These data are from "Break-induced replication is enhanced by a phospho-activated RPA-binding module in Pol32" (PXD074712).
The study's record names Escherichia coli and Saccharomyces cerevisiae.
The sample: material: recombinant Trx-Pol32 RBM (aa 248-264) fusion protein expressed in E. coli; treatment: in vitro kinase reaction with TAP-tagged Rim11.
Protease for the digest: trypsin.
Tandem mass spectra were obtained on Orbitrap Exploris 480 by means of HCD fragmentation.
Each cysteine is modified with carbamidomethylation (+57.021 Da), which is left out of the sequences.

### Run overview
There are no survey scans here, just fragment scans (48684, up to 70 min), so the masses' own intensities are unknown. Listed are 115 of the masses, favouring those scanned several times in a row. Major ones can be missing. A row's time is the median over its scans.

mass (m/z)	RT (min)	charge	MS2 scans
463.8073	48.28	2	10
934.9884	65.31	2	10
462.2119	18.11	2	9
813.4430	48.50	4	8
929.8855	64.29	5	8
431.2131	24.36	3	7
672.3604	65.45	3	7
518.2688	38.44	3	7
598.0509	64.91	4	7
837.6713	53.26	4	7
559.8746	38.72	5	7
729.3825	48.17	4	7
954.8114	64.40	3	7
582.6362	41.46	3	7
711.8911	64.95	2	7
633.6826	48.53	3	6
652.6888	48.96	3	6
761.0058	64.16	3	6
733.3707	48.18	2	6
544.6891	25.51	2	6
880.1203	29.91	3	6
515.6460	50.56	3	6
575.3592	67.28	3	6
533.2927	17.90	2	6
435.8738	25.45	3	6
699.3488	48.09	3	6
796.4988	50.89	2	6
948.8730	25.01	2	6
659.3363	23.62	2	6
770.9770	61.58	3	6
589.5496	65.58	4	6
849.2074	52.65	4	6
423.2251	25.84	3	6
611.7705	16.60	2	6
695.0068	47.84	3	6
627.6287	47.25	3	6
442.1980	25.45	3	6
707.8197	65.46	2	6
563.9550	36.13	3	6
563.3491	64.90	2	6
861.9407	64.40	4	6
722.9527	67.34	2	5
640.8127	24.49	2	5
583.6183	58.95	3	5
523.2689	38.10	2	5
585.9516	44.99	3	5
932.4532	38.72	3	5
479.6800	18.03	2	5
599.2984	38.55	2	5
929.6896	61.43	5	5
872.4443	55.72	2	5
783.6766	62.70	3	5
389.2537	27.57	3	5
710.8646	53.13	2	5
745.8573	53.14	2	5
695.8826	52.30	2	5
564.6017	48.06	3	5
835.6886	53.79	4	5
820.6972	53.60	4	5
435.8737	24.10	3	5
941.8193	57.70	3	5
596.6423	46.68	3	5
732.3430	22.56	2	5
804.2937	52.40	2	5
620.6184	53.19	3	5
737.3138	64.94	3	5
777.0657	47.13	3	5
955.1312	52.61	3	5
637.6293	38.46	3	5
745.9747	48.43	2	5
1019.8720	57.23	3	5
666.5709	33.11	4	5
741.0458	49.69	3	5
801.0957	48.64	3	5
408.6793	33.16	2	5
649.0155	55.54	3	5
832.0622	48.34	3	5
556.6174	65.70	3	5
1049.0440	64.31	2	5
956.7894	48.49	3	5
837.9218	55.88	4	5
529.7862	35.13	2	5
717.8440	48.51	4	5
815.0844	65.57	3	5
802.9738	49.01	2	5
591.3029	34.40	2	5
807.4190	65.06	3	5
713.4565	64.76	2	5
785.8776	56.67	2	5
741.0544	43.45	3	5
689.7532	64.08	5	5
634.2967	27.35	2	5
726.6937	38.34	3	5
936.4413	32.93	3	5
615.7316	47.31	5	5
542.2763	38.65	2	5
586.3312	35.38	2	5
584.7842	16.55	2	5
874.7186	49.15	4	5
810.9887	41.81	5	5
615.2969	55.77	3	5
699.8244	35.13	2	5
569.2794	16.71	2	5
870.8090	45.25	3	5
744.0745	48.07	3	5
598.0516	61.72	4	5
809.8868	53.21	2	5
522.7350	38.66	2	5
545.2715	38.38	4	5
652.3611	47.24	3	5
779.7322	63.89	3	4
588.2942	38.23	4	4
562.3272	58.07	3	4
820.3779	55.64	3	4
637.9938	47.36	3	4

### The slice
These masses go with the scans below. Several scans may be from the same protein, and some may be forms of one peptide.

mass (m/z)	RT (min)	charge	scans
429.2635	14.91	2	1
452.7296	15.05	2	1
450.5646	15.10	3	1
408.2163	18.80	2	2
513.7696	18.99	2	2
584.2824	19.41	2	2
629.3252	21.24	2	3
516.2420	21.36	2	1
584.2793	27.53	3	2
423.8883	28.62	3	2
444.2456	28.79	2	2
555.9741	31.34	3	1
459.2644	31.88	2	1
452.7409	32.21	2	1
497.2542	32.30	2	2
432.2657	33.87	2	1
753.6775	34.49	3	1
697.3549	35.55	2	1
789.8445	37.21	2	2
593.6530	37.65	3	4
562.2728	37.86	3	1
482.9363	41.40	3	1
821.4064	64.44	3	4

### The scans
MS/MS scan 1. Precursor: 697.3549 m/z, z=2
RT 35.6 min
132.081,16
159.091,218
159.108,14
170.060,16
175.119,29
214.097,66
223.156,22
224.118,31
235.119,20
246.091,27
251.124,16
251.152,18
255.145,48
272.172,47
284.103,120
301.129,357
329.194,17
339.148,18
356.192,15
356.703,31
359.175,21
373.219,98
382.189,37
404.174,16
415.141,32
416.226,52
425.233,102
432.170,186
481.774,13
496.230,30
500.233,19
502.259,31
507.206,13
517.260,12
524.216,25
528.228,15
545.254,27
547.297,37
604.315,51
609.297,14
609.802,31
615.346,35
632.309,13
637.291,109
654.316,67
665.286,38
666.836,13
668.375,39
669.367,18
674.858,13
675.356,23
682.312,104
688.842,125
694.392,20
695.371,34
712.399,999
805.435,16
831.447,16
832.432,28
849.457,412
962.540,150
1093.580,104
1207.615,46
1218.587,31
Top candidate: WNMLHPLETPR, confident
Source protein: Pyruvate dehydrogenase E1 component (aceE, P0AFG9)
Assignments: 175.119 = y1 +R, 272.172 = y2 +P, 373.219 = y3 +T, 502.259 = y4 +E, 615.346 = y5 +L, 712.399 = y6 +P, 356.703 = y6++, 849.457 = y7 +H, 425.233 = y7++, 962.540 = y8 +L, 481.774 = y8++, 1093.580 = y9 +M, 547.297 = y9++, 1207.615 = y10 +N, 604.315 = y10++, 301.129 = b2 +WN, 432.170 = b3 +M, 545.254 = b4 +L, 682.312 = b5 +H, 255.145 = y2-NH3, 356.192 = y3-NH3, 694.392 = y6-H2O, 695.371 = y6-NH3, 831.447 = y7-H2O, 832.432 = y7-NH3, 416.226 = y7-H2O++, 284.103 = b2-NH3, 415.141 = b3-NH3, 528.228 = b4-NH3, 665.286 = b5-NH3, 404.174 = a3, 517.260 = a4, 654.316 = a5, 688.842 = parent-NH3++, 223.156 = internal LH-CO, 235.119 = internal HP, 246.091 = internal NM, 251.152 = internal LH, 359.175 = internal NML, 382.189 = internal MLH, 496.230 = internal NMLH, 159.091 = immonium W

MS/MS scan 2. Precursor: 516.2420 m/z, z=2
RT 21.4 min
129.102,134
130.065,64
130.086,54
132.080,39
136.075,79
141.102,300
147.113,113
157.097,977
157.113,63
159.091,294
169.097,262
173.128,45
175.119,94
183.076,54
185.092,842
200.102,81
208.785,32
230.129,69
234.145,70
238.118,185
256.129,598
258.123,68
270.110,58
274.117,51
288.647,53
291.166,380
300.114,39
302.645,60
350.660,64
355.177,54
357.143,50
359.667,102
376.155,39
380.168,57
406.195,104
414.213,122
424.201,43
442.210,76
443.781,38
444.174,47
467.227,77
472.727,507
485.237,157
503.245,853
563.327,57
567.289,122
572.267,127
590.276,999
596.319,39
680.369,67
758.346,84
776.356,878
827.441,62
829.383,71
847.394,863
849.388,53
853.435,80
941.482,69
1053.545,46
Top candidate: SPAWSPDGSK, confident
Source protein: Tol-Pal system protein TolB (tolB, P0A857)
Assignments: 147.113 = y1 +K, 234.145 = y2 +S, 291.166 = y3 +G, 406.195 = y4 +D, 503.245 = y5 +P, 590.276 = y6 +S, 776.356 = y7 +W, 847.394 = y8 +A, 424.201 = y8++, 472.727 = y9++ +P, 185.092 = b2 +SP, 256.129 = b3 +A, 442.210 = b4 +W, 129.102 = y1-H2O, 130.086 = y1-NH3, 485.237 = y5-H2O, 572.267 = y6-H2O, 758.346 = y7-H2O, 380.168 = y7-NH3++, 829.383 = y8-H2O, 238.118 = b3-H2O, 157.097 = a2, 414.213 = a4, 141.102 = internal PA-CO, 169.097 = internal PA, 230.129 = internal AW-CO, 258.123 = internal AW, 270.110 = internal PDG, 274.117 = internal WS, 355.177 = internal PAW, 357.143 = internal SPDG, 159.091 = immonium W

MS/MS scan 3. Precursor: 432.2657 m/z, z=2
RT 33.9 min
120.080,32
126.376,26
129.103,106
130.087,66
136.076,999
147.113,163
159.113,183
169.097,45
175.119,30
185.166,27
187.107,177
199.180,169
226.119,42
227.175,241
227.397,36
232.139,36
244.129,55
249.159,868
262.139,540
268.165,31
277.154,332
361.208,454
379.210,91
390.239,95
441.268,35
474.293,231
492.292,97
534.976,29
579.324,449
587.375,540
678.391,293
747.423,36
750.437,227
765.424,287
Top candidate: LYLIVDK, confident
Source protein: Spermidine N(1)-acetyltransferase (speG, P0A952)
Assignments: 147.113 = y1 +K, 262.139 = y2 +D, 361.208 = y3 +V, 474.293 = y4 +I, 587.375 = y5 +L, 750.437 = y6 +Y, 277.154 = b2 +LY, 390.239 = b3 +L, 129.103 = y1-H2O, 130.087 = y1-NH3, 244.129 = y2-H2O, 249.159 = a2, 199.180 = internal LI-CO, 227.175 = internal LI, 441.268 = internal LIVD, 136.076 = immonium Y

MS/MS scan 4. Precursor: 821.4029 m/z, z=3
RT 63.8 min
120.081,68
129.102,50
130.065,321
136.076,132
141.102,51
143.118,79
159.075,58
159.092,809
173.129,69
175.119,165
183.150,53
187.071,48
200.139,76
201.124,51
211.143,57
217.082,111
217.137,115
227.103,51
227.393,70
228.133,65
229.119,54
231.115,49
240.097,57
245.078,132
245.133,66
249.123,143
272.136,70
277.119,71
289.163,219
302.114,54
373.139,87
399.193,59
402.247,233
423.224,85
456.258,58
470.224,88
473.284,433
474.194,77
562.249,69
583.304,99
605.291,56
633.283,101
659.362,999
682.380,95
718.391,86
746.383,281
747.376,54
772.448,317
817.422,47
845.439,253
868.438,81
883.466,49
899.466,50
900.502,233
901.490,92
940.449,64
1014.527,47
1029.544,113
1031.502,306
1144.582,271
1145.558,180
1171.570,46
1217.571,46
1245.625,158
Top candidate: YPETAALVADWTDEQIWALNR, confident
Source protein: Pyruvate dehydrogenase E1 component (aceE, P0AFG9)
Assignments: 175.119 = y1 +R, 289.163 = y2 +N, 402.247 = y3 +L, 473.284 = y4 +A, 659.362 = y5 +W, 772.448 = y6 +I, 900.502 = y7 +Q, 1029.544 = y8 +E, 1144.582 = y9 +D, 1245.625 = y10 +T, 562.249 = b5, 633.283 = b6 +A, 746.383 = b7 +L, 845.439 = b8 +V, 1031.502 = b10 +AD, 1217.571 = b11 +W, 272.136 = y2-NH3, 456.258 = y4-NH3, 883.466 = y7-NH3, 605.291 = a6, 159.075 = internal AD-CO, 187.071 = internal AD, 200.139 = internal LN-CO, 217.082 = internal TD, 227.103 = internal PE, 228.133 = internal LN, 245.078 = internal DE, 302.114 = internal DW, 470.224 = internal PETAA, 583.304 = internal PETAAL, 136.076 = immonium Y, 159.092 = immonium W

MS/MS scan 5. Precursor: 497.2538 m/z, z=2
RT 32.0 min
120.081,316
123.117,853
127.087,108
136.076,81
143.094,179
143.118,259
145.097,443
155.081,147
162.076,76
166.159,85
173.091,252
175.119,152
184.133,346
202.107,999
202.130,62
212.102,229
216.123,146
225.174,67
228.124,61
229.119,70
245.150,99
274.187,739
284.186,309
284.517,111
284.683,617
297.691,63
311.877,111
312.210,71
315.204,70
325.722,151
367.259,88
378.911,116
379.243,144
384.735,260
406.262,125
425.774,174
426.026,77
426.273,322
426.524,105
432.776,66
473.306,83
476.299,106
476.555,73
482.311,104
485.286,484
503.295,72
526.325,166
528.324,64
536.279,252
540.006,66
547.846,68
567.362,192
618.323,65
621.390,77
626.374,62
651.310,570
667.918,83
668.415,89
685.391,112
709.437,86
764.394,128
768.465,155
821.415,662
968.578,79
Top candidate: ATGIDFDVR, confident
Source protein: NADH-quinone oxidoreductase subunit C/D (nuoC, P33599)
Assignments: 175.119 = y1 +R, 274.187 = y2 +V, 536.279 = y4 +FD, 651.310 = y5 +D, 764.394 = y6 +I, 821.415 = y7 +G, 173.091 = b2 +AT, 155.081 = b2-H2O, 212.102 = b3-H2O, 145.097 = a2, 120.081 = immonium F

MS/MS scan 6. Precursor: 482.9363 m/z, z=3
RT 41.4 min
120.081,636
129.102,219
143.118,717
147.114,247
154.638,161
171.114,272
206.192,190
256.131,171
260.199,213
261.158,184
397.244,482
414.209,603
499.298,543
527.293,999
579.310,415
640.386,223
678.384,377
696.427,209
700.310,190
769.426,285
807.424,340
Top candidate: REQLLEVGDFLK, confident
Source protein: NADH-quinone oxidoreductase subunit C/D (nuoC, P33599)
Assignments: 147.114 = y1 +K, 260.199 = y2 +L, 579.310 = y5 +GDF, 678.384 = y6 +V, 807.424 = y7 +E, 414.209 = b3 +REQ, 527.293 = b4 +L, 640.386 = b5 +L, 769.426 = b6 +E, 129.102 = y1-H2O, 499.298 = a4, 261.158 = internal FL, 120.081 = immonium F

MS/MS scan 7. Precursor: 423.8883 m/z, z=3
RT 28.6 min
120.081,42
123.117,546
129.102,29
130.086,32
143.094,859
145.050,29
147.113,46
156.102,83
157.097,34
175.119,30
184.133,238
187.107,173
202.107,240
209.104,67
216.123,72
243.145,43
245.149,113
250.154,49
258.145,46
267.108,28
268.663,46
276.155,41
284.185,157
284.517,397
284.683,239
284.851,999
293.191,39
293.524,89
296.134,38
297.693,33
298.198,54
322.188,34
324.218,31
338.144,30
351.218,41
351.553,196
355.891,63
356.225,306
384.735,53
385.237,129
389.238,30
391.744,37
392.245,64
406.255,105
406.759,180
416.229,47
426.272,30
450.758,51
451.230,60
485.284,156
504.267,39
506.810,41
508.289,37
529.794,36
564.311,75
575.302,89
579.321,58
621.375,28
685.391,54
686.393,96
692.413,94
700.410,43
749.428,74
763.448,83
Top candidate: IAHELMADLEK, fairly confident
Source protein: DNA gyrase subunit A (gyrA, P0AES4)
Assignments: 147.113 = y1 +K, 276.155 = y2 +E, 389.238 = y3 +L, 504.267 = y4 +D, 575.302 = y5 +A, 322.188 = b3 +IAH, 451.230 = b4 +E, 564.311 = b5 +L, 129.102 = y1-H2O, 130.086 = y1-NH3, 258.145 = y2-H2O

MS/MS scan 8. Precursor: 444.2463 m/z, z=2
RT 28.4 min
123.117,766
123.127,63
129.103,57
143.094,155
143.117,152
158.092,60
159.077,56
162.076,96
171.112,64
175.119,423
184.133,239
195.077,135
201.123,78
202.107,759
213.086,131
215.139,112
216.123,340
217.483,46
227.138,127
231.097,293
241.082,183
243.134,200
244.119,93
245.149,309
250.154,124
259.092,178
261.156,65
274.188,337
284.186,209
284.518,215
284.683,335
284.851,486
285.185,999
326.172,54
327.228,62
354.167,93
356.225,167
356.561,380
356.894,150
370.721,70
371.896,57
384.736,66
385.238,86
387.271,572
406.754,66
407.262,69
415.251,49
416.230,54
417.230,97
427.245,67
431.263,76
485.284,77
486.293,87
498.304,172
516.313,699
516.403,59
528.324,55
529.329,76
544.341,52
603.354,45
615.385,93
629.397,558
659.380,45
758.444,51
Top candidate: EELELVR, confident
Source protein: DNA gyrase subunit A (gyrA, P0AES4)
Assignments: 175.119 = y1 +R, 274.188 = y2 +V, 387.271 = y3 +L, 516.313 = y4 +E, 629.397 = y5 +L, 758.444 = y6 +E, 259.092 = b2 +EE, 158.092 = y1-NH3, 498.304 = y4-H2O, 370.721 = y6-H2O++, 241.082 = b2-H2O, 354.167 = b3-H2O, 231.097 = a2

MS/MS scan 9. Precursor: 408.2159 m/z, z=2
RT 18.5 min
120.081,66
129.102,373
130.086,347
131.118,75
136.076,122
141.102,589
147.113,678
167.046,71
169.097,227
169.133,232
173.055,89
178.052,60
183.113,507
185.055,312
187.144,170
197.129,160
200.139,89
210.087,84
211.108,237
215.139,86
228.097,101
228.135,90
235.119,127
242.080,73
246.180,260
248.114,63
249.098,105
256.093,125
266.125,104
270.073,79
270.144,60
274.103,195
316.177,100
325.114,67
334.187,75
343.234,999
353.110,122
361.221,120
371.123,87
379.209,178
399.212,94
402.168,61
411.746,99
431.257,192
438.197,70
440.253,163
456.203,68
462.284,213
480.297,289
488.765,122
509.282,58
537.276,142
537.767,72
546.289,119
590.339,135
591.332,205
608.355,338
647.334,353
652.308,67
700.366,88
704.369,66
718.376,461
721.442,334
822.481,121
Top candidate: PATDGQVK, confident
Source protein: Tol-Pal system protein TolB (tolB, P0A857)
Assignments: 147.113 = y1 +K, 246.180 = y2 +V, 431.257 = y4 +GQ, 546.289 = y5 +D, 647.334 = y6 +T, 718.376 = y7 +A, 169.097 = b2 +PA, 270.144 = b3 +T, 129.102 = y1-H2O, 130.086 = y1-NH3, 700.366 = y7-H2O, 141.102 = a2, 399.212 = parent-H2O++, 256.093 = internal TDG-H2O, 274.103 = internal TDG

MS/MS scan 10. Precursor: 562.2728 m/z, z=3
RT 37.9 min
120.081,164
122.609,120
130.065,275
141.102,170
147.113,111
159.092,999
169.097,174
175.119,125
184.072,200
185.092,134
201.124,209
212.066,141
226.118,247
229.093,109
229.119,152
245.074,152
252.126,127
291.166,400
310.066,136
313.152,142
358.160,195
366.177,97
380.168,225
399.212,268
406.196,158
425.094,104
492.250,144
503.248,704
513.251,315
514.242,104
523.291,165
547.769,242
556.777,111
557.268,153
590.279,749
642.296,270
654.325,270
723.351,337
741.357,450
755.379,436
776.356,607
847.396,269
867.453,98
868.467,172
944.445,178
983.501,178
Against scan 2, the neutral mass is about 653.33 Da heavier. The peaks in common include scan 2's b2, y1, y3, y4, y5, y6, y7 and y8.
Top candidate: SPQPLMSPAWSPDGSK, confident
Source protein: Tol-Pal system protein TolB (tolB, P0A857)
Assignments: 147.113 = y1 +K, 291.166 = y3 +GS, 406.196 = y4 +D, 503.248 = y5 +P, 252.126 = y5++, 590.279 = y6 +S, 776.356 = y7 +W, 847.396 = y8 +A, 944.445 = y9 +P, 185.092 = b2 +SP, 313.152 = b3 +Q, 523.291 = b5 +PL, 654.325 = b6 +M, 741.357 = b7 +S, 380.168 = y7-NH3++, 723.351 = b7-H2O, 141.102 = internal PA-CO, 169.097 = internal PA, 226.118 = internal PQ, 159.092 = immonium W

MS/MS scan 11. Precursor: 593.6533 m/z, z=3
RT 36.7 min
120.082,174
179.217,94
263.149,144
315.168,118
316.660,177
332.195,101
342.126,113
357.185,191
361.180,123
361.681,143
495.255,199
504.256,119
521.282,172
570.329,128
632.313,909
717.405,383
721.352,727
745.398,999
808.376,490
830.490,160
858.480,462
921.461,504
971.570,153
Top candidate: RAEFQIIISPEYQGK, confident
Source protein: Spermidine N(1)-acetyltransferase (speG, P0A952)
Assignments: 332.195 = y3 +QGK, 495.255 = y4 +Y, 721.352 = y6 +PE, 361.180 = y6++, 808.376 = y7 +S, 921.461 = y8 +I, 357.185 = b3 +RAE, 504.256 = b4 +F, 632.313 = b5 +Q, 316.660 = b5++, 745.398 = b6 +I, 858.480 = b7 +I, 971.570 = b8 +I, 315.168 = y3-NH3, 521.282 = b9-NH3++, 717.405 = a6, 830.490 = a7, 120.082 = immonium F

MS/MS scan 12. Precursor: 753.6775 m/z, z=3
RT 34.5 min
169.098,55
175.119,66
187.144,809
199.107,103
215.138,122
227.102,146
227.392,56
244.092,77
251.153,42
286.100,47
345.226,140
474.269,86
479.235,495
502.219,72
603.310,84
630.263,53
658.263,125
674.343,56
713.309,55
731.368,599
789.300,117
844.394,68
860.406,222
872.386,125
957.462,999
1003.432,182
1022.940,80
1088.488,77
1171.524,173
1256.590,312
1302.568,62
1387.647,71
Top candidate: TLNENYHMPAMPEGAEEGIR, confident
Source protein: Pyruvate dehydrogenase E1 component (aceE, P0AFG9)
Assignments: 175.119 = y1 +R, 345.226 = y3 +GI, 474.269 = y4 +E, 603.310 = y5 +E, 674.343 = y6 +A, 731.368 = y7 +G, 860.406 = y8 +E, 957.462 = y9 +P, 479.235 = y9++, 1088.488 = y10 +M, 1256.590 = y12 +PA, 1387.647 = y13 +M, 844.394 = y15++ +YH, 1022.940 = y18++ +NEN, 215.138 = b2 +TL, 872.386 = b7, 1003.432 = b8 +M, 502.219 = b8++, 1171.524 = b10 +PA, 1302.568 = b11 +M, 187.144 = a2, 169.098 = internal PA, 199.107 = internal PE-CO, 227.102 = internal PE, 244.092 = internal NE

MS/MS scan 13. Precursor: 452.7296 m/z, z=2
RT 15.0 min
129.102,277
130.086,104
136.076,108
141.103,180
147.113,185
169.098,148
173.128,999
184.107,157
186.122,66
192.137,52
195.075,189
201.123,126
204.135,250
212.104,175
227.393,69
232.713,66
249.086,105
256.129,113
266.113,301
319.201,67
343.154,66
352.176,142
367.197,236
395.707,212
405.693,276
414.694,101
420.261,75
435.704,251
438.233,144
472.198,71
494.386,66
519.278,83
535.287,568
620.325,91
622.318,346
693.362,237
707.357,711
Top candidate: NPASPAYGK, confident
Source protein: UPF0441 protein YgiB (ygiB, Q8XBP4)
Assignments: 147.113 = y1 +K, 204.135 = y2 +G, 367.197 = y3 +Y, 438.233 = y4 +A, 535.287 = y5 +P, 622.318 = y6 +S, 693.362 = y7 +A, 395.707 = y8++ +P, 212.104 = b2 +NP, 129.102 = y1-H2O, 130.086 = y1-NH3, 186.122 = y2-H2O, 195.075 = b2-NH3, 266.113 = b3-NH3, 184.107 = a2, 141.103 = internal PA-CO, 169.098 = internal PA, 256.129 = internal PAS, 136.076 = immonium Y

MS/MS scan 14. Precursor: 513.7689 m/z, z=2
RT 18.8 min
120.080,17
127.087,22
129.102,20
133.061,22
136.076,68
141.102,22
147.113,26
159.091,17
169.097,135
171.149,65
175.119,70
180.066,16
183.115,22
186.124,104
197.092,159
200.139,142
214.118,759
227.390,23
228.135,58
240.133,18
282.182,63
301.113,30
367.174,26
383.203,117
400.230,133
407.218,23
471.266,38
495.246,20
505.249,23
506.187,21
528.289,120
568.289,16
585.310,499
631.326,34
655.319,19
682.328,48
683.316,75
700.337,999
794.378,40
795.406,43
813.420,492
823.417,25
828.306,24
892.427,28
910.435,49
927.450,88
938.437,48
Top candidate: VNIN[Deamidated]GGAPQR, confident
Source protein: Tol-Pal system protein TolB (tolB, P0A857)
Assignments: 175.119 = y1 +R, 400.230 = y3 +PQ, 471.266 = y4 +A, 528.289 = y5 +G, 585.310 = y6 +G, 700.337 = y7 +N[Deamidated], 813.420 = y8 +I, 407.218 = y8++, 214.118 = b2 +VN, 383.203 = y3-NH3, 568.289 = y6-NH3, 683.316 = y7-NH3, 910.435 = y9-NH3, 197.092 = b2-NH3, 186.124 = a2, 141.102 = internal AP-CO, 169.097 = internal AP, 200.139 = internal NI-CO, 228.135 = internal NI, 301.113 = internal N[Deamidated]GGA

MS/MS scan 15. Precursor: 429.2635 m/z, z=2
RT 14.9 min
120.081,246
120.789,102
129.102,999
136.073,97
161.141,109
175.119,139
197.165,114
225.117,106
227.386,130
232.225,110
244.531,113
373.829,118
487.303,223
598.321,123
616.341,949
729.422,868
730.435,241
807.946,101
Top candidate: KIEQIAR, fairly confident
Source protein: Ubiquinone biosynthesis accessory factor UbiK (ubiK, Q46868) (or a close relative)
Assignments: 175.119 = y1 +R, 487.303 = y4 +QIA, 616.341 = y5 +E, 729.422 = y6 +I, 598.321 = y5-H2O

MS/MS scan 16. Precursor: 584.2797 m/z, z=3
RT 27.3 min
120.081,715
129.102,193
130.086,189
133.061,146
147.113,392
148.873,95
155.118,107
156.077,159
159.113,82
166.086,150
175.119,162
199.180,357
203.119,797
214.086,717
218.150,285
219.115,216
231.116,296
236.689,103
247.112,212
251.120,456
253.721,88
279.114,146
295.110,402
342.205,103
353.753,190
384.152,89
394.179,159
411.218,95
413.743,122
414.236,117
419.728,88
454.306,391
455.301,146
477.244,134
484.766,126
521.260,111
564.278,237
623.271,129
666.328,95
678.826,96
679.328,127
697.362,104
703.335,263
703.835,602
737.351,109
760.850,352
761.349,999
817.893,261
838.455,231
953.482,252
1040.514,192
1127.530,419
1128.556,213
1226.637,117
Top candidate: FM[Oxidation]VMVSSN[Deamidated]GGQQHIAK, confident
Source protein: Tol-Pal system protein TolB (tolB, P0A857)
Assignments: 147.113 = y1 +K, 218.150 = y2 +A, 838.455 = y8, 419.728 = y8++, 953.482 = y9 +N[Deamidated], 477.244 = y9++, 1040.514 = y10 +S, 1127.530 = y11 +S, 564.278 = y11++, 679.328 = y13++ +MV, 295.110 = b2 +FM[Oxidation], 394.179 = b3 +V, 129.102 = y1-H2O, 130.086 = y1-NH3, 411.218 = y8-NH3++, 120.081 = immonium F

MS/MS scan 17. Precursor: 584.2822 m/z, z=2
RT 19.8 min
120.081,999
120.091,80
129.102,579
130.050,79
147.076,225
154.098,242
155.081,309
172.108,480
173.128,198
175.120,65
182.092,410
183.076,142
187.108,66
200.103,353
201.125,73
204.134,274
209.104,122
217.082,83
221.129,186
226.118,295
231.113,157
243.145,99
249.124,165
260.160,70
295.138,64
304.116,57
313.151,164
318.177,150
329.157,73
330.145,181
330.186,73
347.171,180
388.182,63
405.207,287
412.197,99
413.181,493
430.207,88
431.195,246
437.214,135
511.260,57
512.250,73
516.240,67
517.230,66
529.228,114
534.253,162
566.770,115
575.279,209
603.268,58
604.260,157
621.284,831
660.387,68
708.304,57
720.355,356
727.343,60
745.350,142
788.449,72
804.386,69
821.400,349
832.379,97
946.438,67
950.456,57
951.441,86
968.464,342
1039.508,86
Top candidate: QAFTVSESNKG, fairly confident
Source protein: Tol-Pal system protein TolQ (tolQ, P0ABV0)
Assignments: 204.134 = y2 +KG, 318.177 = y3 +N, 405.207 = y4 +S, 534.253 = y5 +E, 621.284 = y6 +S, 720.355 = y7 +V, 821.400 = y8 +T, 968.464 = y9 +F, 1039.508 = y10 +A, 200.103 = b2 +QA, 347.171 = b3 +F, 187.108 = y2-NH3, 388.182 = y4-NH3, 516.240 = y5-H2O, 517.230 = y5-NH3, 603.268 = y6-H2O, 604.260 = y6-NH3, 950.456 = y9-H2O, 951.441 = y9-NH3, 182.092 = b2-H2O, 183.076 = b2-NH3, 329.157 = b3-H2O, 330.145 = b3-NH3, 430.207 = b4-H2O, 431.195 = b4-NH3, 745.350 = b7-H2O, 832.379 = b8-H2O, 172.108 = a2, 575.279 = parent-H2O++, 173.128 = internal TV-CO, 201.125 = internal TV, 217.082 = internal SE, 221.129 = internal FT-CO, 231.113 = internal FT-H2O, 243.145 = internal NK, 249.124 = internal FT, 304.116 = internal SES, 120.081 = immonium F

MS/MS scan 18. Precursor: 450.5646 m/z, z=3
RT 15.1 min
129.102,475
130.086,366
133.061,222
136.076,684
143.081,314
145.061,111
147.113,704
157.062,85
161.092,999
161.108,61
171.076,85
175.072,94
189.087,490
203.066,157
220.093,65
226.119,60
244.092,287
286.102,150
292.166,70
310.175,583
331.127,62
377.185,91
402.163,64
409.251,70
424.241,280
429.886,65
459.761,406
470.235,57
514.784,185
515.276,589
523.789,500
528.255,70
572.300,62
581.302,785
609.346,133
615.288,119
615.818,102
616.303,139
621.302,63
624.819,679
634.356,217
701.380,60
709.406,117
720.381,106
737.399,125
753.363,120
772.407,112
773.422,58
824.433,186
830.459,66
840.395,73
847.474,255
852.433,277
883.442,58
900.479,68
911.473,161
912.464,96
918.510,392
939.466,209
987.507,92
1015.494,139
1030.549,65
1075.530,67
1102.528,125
Top candidate: TSDQAGRPQVYK, confident
Source protein: Tol-Pal system protein TolB (tolB, P0A857)
Assignments: 147.113 = y1 +K, 310.175 = y2 +Y, 634.356 = y5 +PQV, 847.474 = y7 +GR, 424.241 = y7++, 918.510 = y8 +A, 459.761 = y8++, 523.789 = y9++ +Q, 581.302 = y10++ +D, 624.819 = y11++ +S, 189.087 = b2 +TS, 129.102 = y1-H2O, 130.086 = y1-NH3, 292.166 = y2-H2O, 773.422 = y6-NH3, 830.459 = y7-NH3, 515.276 = y9-NH3++, 572.300 = y10-H2O++, 615.818 = y11-H2O++, 616.303 = y11-NH3++, 171.076 = b2-H2O, 286.102 = b3-H2O, 161.092 = a2, 175.072 = internal SD-CO, 203.066 = internal SD, 226.119 = internal PQ, 244.092 = internal DQ, 331.127 = internal SDQ, 402.163 = internal SDQA, 136.076 = immonium Y

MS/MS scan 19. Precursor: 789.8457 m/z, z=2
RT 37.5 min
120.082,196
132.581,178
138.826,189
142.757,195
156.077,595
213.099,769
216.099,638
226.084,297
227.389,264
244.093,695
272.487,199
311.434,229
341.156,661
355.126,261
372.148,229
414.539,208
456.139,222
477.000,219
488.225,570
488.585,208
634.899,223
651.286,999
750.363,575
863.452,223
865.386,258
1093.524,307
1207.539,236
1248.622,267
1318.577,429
Top candidate: NEQDGGDLVYFQGH, confident
Source protein: Pyruvate dehydrogenase E1 component (aceE, P0AFG9)
Assignments: 156.077 = y1 +H, 213.099 = y2 +G, 341.156 = y3 +Q, 488.225 = y4 +F, 651.286 = y5 +Y, 750.363 = y6 +V, 863.452 = y7 +L, 1207.539 = y11, 244.093 = b2 +NE, 372.148 = b3 +Q, 1318.577 = y12-NH3, 226.084 = b2-H2O, 355.126 = b3-NH3, 216.099 = a2, 120.082 = immonium F

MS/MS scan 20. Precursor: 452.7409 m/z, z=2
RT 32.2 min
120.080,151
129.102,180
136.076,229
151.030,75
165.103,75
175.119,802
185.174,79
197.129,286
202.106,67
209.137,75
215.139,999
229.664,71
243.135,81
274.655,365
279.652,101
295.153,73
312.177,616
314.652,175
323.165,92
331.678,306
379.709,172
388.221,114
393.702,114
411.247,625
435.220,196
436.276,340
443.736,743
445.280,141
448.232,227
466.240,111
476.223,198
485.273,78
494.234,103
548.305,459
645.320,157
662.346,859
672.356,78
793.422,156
Top candidate: EINHVHR, confident
Source protein: Spermidine N(1)-acetyltransferase (speG, P0A952)
Assignments: 175.119 = y1 +R, 312.177 = y2 +H, 411.247 = y3 +V, 548.305 = y4 +H, 274.655 = y4++, 662.346 = y5 +N, 331.678 = y5++, 388.221 = y6++ +I, 243.135 = b2 +EI, 494.234 = b4 +NH, 295.153 = y2-NH3, 645.320 = y5-NH3, 323.165 = y5-NH3++, 379.709 = y6-NH3++, 476.223 = b4-H2O, 215.139 = a2, 466.240 = a4, 443.736 = parent-H2O++

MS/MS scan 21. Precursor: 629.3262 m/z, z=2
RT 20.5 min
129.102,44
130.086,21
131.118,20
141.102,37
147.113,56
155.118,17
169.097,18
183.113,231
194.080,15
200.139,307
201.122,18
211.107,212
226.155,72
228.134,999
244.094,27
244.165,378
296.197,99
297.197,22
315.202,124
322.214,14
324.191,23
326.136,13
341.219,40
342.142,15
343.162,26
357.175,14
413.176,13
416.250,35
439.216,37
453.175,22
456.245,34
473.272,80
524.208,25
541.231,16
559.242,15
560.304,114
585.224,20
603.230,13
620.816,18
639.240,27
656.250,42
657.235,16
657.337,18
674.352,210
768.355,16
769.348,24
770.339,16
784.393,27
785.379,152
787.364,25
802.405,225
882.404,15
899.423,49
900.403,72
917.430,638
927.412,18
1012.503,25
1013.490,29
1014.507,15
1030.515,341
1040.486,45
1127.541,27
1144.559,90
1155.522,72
Top candidate: LNIDQNSGTAPK, leaning
Assignments: 147.113 = y1 +K, 244.165 = y2 +P, 315.202 = y3 +A, 416.250 = y4 +T, 473.272 = y5 +G, 560.304 = y6 +S, 674.352 = y7 +N, 802.405 = y8 +Q, 917.430 = y9 +D, 1030.515 = y10 +I, 1144.559 = y11 +N, 228.134 = b2 +LN, 341.219 = b3 +I, 456.245 = b4 +D, 785.379 = b7 +QNS, 129.102 = y1-H2O, 130.086 = y1-NH3, 226.155 = y2-H2O, 784.393 = y8-H2O, 899.423 = y9-H2O, 900.403 = y9-NH3, 1012.503 = y10-H2O, 1013.490 = y10-NH3, 1127.541 = y11-NH3, 211.107 = b2-NH3, 324.191 = b3-NH3, 439.216 = b4-NH3, 768.355 = b7-NH3, 200.139 = a2, 620.816 = parent-NH3++, 141.102 = internal AP-CO, 169.097 = internal AP, 244.094 = internal DQ, 343.162 = internal NID, 357.175 = internal IDQ

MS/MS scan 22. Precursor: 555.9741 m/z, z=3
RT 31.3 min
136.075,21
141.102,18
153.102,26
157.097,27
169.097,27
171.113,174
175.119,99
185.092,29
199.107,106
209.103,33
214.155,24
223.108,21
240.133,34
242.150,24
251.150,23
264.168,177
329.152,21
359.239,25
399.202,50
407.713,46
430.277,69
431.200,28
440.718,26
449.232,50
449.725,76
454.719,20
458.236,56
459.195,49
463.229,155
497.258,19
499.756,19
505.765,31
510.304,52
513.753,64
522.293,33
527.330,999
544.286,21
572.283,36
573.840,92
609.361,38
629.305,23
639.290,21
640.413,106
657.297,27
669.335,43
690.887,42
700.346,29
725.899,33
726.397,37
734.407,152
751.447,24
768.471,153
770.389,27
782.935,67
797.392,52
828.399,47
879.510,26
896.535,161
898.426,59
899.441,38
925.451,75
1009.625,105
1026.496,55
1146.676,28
Top candidate: TPSYAHLQQIPAAIR, confident
Source protein: a variant or close relative of NADH-quinone oxidoreductase subunit C/D (nuoC, P33599)
Assignments: 175.119 = y1 +R, 359.239 = y3 +AI, 430.277 = y4 +A, 527.330 = y5 +P, 264.168 = y5++, 640.413 = y6 +I, 768.471 = y7 +Q, 896.535 = y8 +Q, 1009.625 = y9 +L, 1146.676 = y10 +H, 573.840 = y10++, 609.361 = y11++ +A, 690.887 = y12++ +Y, 734.407 = y13++ +S, 782.935 = y14++ +P, 522.293 = y14+++, 199.107 = b2 +TP, 657.297 = b6, 329.152 = b6++, 770.389 = b7 +L, 449.725 = b8++ +Q, 1026.496 = b9 +Q, 513.753 = b9++, 510.304 = y5-NH3, 751.447 = y7-NH3, 879.510 = y8-NH3, 725.899 = y13-NH3++, 639.290 = b6-H2O, 440.718 = b8-H2O++, 171.113 = a2, 629.305 = a6, 141.102 = internal PA-CO, 157.097 = internal PS-CO, 169.097 = internal PA, 185.092 = internal PS, 209.103 = internal AH, 214.155 = internal LQ-CO, 240.133 = internal PAA, 242.150 = internal LQ, 251.150 = internal HL, 459.195 = internal SYAH, 669.335 = internal PSYAHL, 136.075 = immonium Y, 726.397 = y13-NH3++ iso1

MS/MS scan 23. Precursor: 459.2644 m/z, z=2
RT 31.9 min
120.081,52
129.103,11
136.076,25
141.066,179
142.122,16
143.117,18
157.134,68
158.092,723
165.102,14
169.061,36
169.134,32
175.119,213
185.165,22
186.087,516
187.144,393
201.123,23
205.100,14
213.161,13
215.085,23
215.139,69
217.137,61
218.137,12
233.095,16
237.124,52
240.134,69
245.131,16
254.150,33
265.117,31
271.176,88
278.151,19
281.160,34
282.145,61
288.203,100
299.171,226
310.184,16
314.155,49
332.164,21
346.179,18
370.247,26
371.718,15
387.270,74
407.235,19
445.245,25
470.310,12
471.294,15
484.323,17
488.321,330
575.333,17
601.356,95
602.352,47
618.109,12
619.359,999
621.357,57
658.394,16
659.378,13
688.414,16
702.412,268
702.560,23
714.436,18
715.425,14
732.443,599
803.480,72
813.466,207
Top candidate: NAIMTVLR, confident
Source protein: Pyruvate dehydrogenase E1 component (aceE, P0AFG9)
Assignments: 175.119 = y1 +R, 288.203 = y2 +L, 387.270 = y3 +V, 488.321 = y4 +T, 619.359 = y5 +M, 310.184 = y5++, 732.443 = y6 +I, 803.480 = y7 +A, 186.087 = b2 +NA, 299.171 = b3 +I, 370.247 = y3-NH3, 470.310 = y4-H2O, 471.294 = y4-NH3, 714.436 = y6-H2O, 169.061 = b2-NH3, 281.160 = b3-H2O, 282.145 = b3-NH3, 158.092 = a2, 271.176 = a3, 185.165 = internal VL-CO, 201.123 = internal TV, 205.100 = internal MT-CO, 213.161 = internal VL, 215.085 = internal MT-H2O, 217.137 = internal IM-CO, 233.095 = internal MT, 245.131 = internal IM, 314.155 = internal MTV-H2O, 332.164 = internal MTV, 346.179 = internal IMT, 445.245 = internal IMTV

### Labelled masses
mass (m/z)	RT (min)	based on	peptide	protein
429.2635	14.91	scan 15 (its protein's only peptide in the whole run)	KIEQIAR	ubiK (or a close relative) (rests on one peptide)
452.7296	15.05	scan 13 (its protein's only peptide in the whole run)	NPASPAYGK	ygiB (rests on one peptide)
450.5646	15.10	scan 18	TSDQAGRPQVYK	tolB
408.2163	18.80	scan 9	PATDGQVK	tolB
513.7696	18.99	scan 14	VNIN[Deamidated]GGAPQR	tolB
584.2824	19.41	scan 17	QAFTVSESNKG	tolQ
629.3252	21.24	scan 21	LNIDQNSGTAPK (uncertain)	-
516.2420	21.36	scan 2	SPAWSPDGSK	tolB
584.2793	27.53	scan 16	FM[Oxidation]VMVSSN[Deamidated]GGQQHIAK	tolB
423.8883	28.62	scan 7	IAHELMADLEK	gyrA
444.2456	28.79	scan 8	EELELVR	gyrA
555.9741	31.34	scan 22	TPSYAHLQQIPAAIR	a variant or close relative of nuoC
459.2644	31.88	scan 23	NAIMTVLR	aceE
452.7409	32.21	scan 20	EINHVHR	speG
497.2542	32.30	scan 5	ATGIDFDVR	nuoC
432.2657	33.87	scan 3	LYLIVDK	speG
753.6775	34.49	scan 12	TLNENYHMPAMPEGAEEGIR	aceE
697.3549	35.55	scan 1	WNMLHPLETPR	aceE
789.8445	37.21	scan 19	NEQDGGDLVYFQGH	aceE
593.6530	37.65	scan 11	RAEFQIIISPEYQGK	speG
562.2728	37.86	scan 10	SPQPLMSPAWSPDGSK	tolB
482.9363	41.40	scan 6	REQLLEVGDFLK	nuoC
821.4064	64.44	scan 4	YPETAALVADWTDEQIWALNR	aceE

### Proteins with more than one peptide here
- Scans 1, 4, 12, 19 and 23: 5 peptides of Pyruvate dehydrogenase E1 component (aceE, P0AFG9). These scans cover residues 89-96, 130-143, 342-362, 692-711 and 775-785 of its 887 residues.
- Scans 2, 9, 10, 14, 16 and 18: 6 peptides of Tol-Pal system protein TolB (tolB, P0A857). These scans cover residues 198-213, 305-326, 345-360 and 415-422 of its 430 residues.
- Scans 3, 11 and 20: 3 peptides of Spermidine N(1)-acetyltransferase (speG, P0A952). These scans cover residues 76-97 and 120-126 of its 186 residues.
- Scans 5, 6 and 22: 3 peptides of NADH-quinone oxidoreductase subunit C/D (nuoC, P33599) or of its close relatives.
- Scans 7 and 8: 2 peptides of DNA gyrase subunit A (gyrA, P0AES4). These scans cover residues 130-140 and 504-510 of its 875 residues.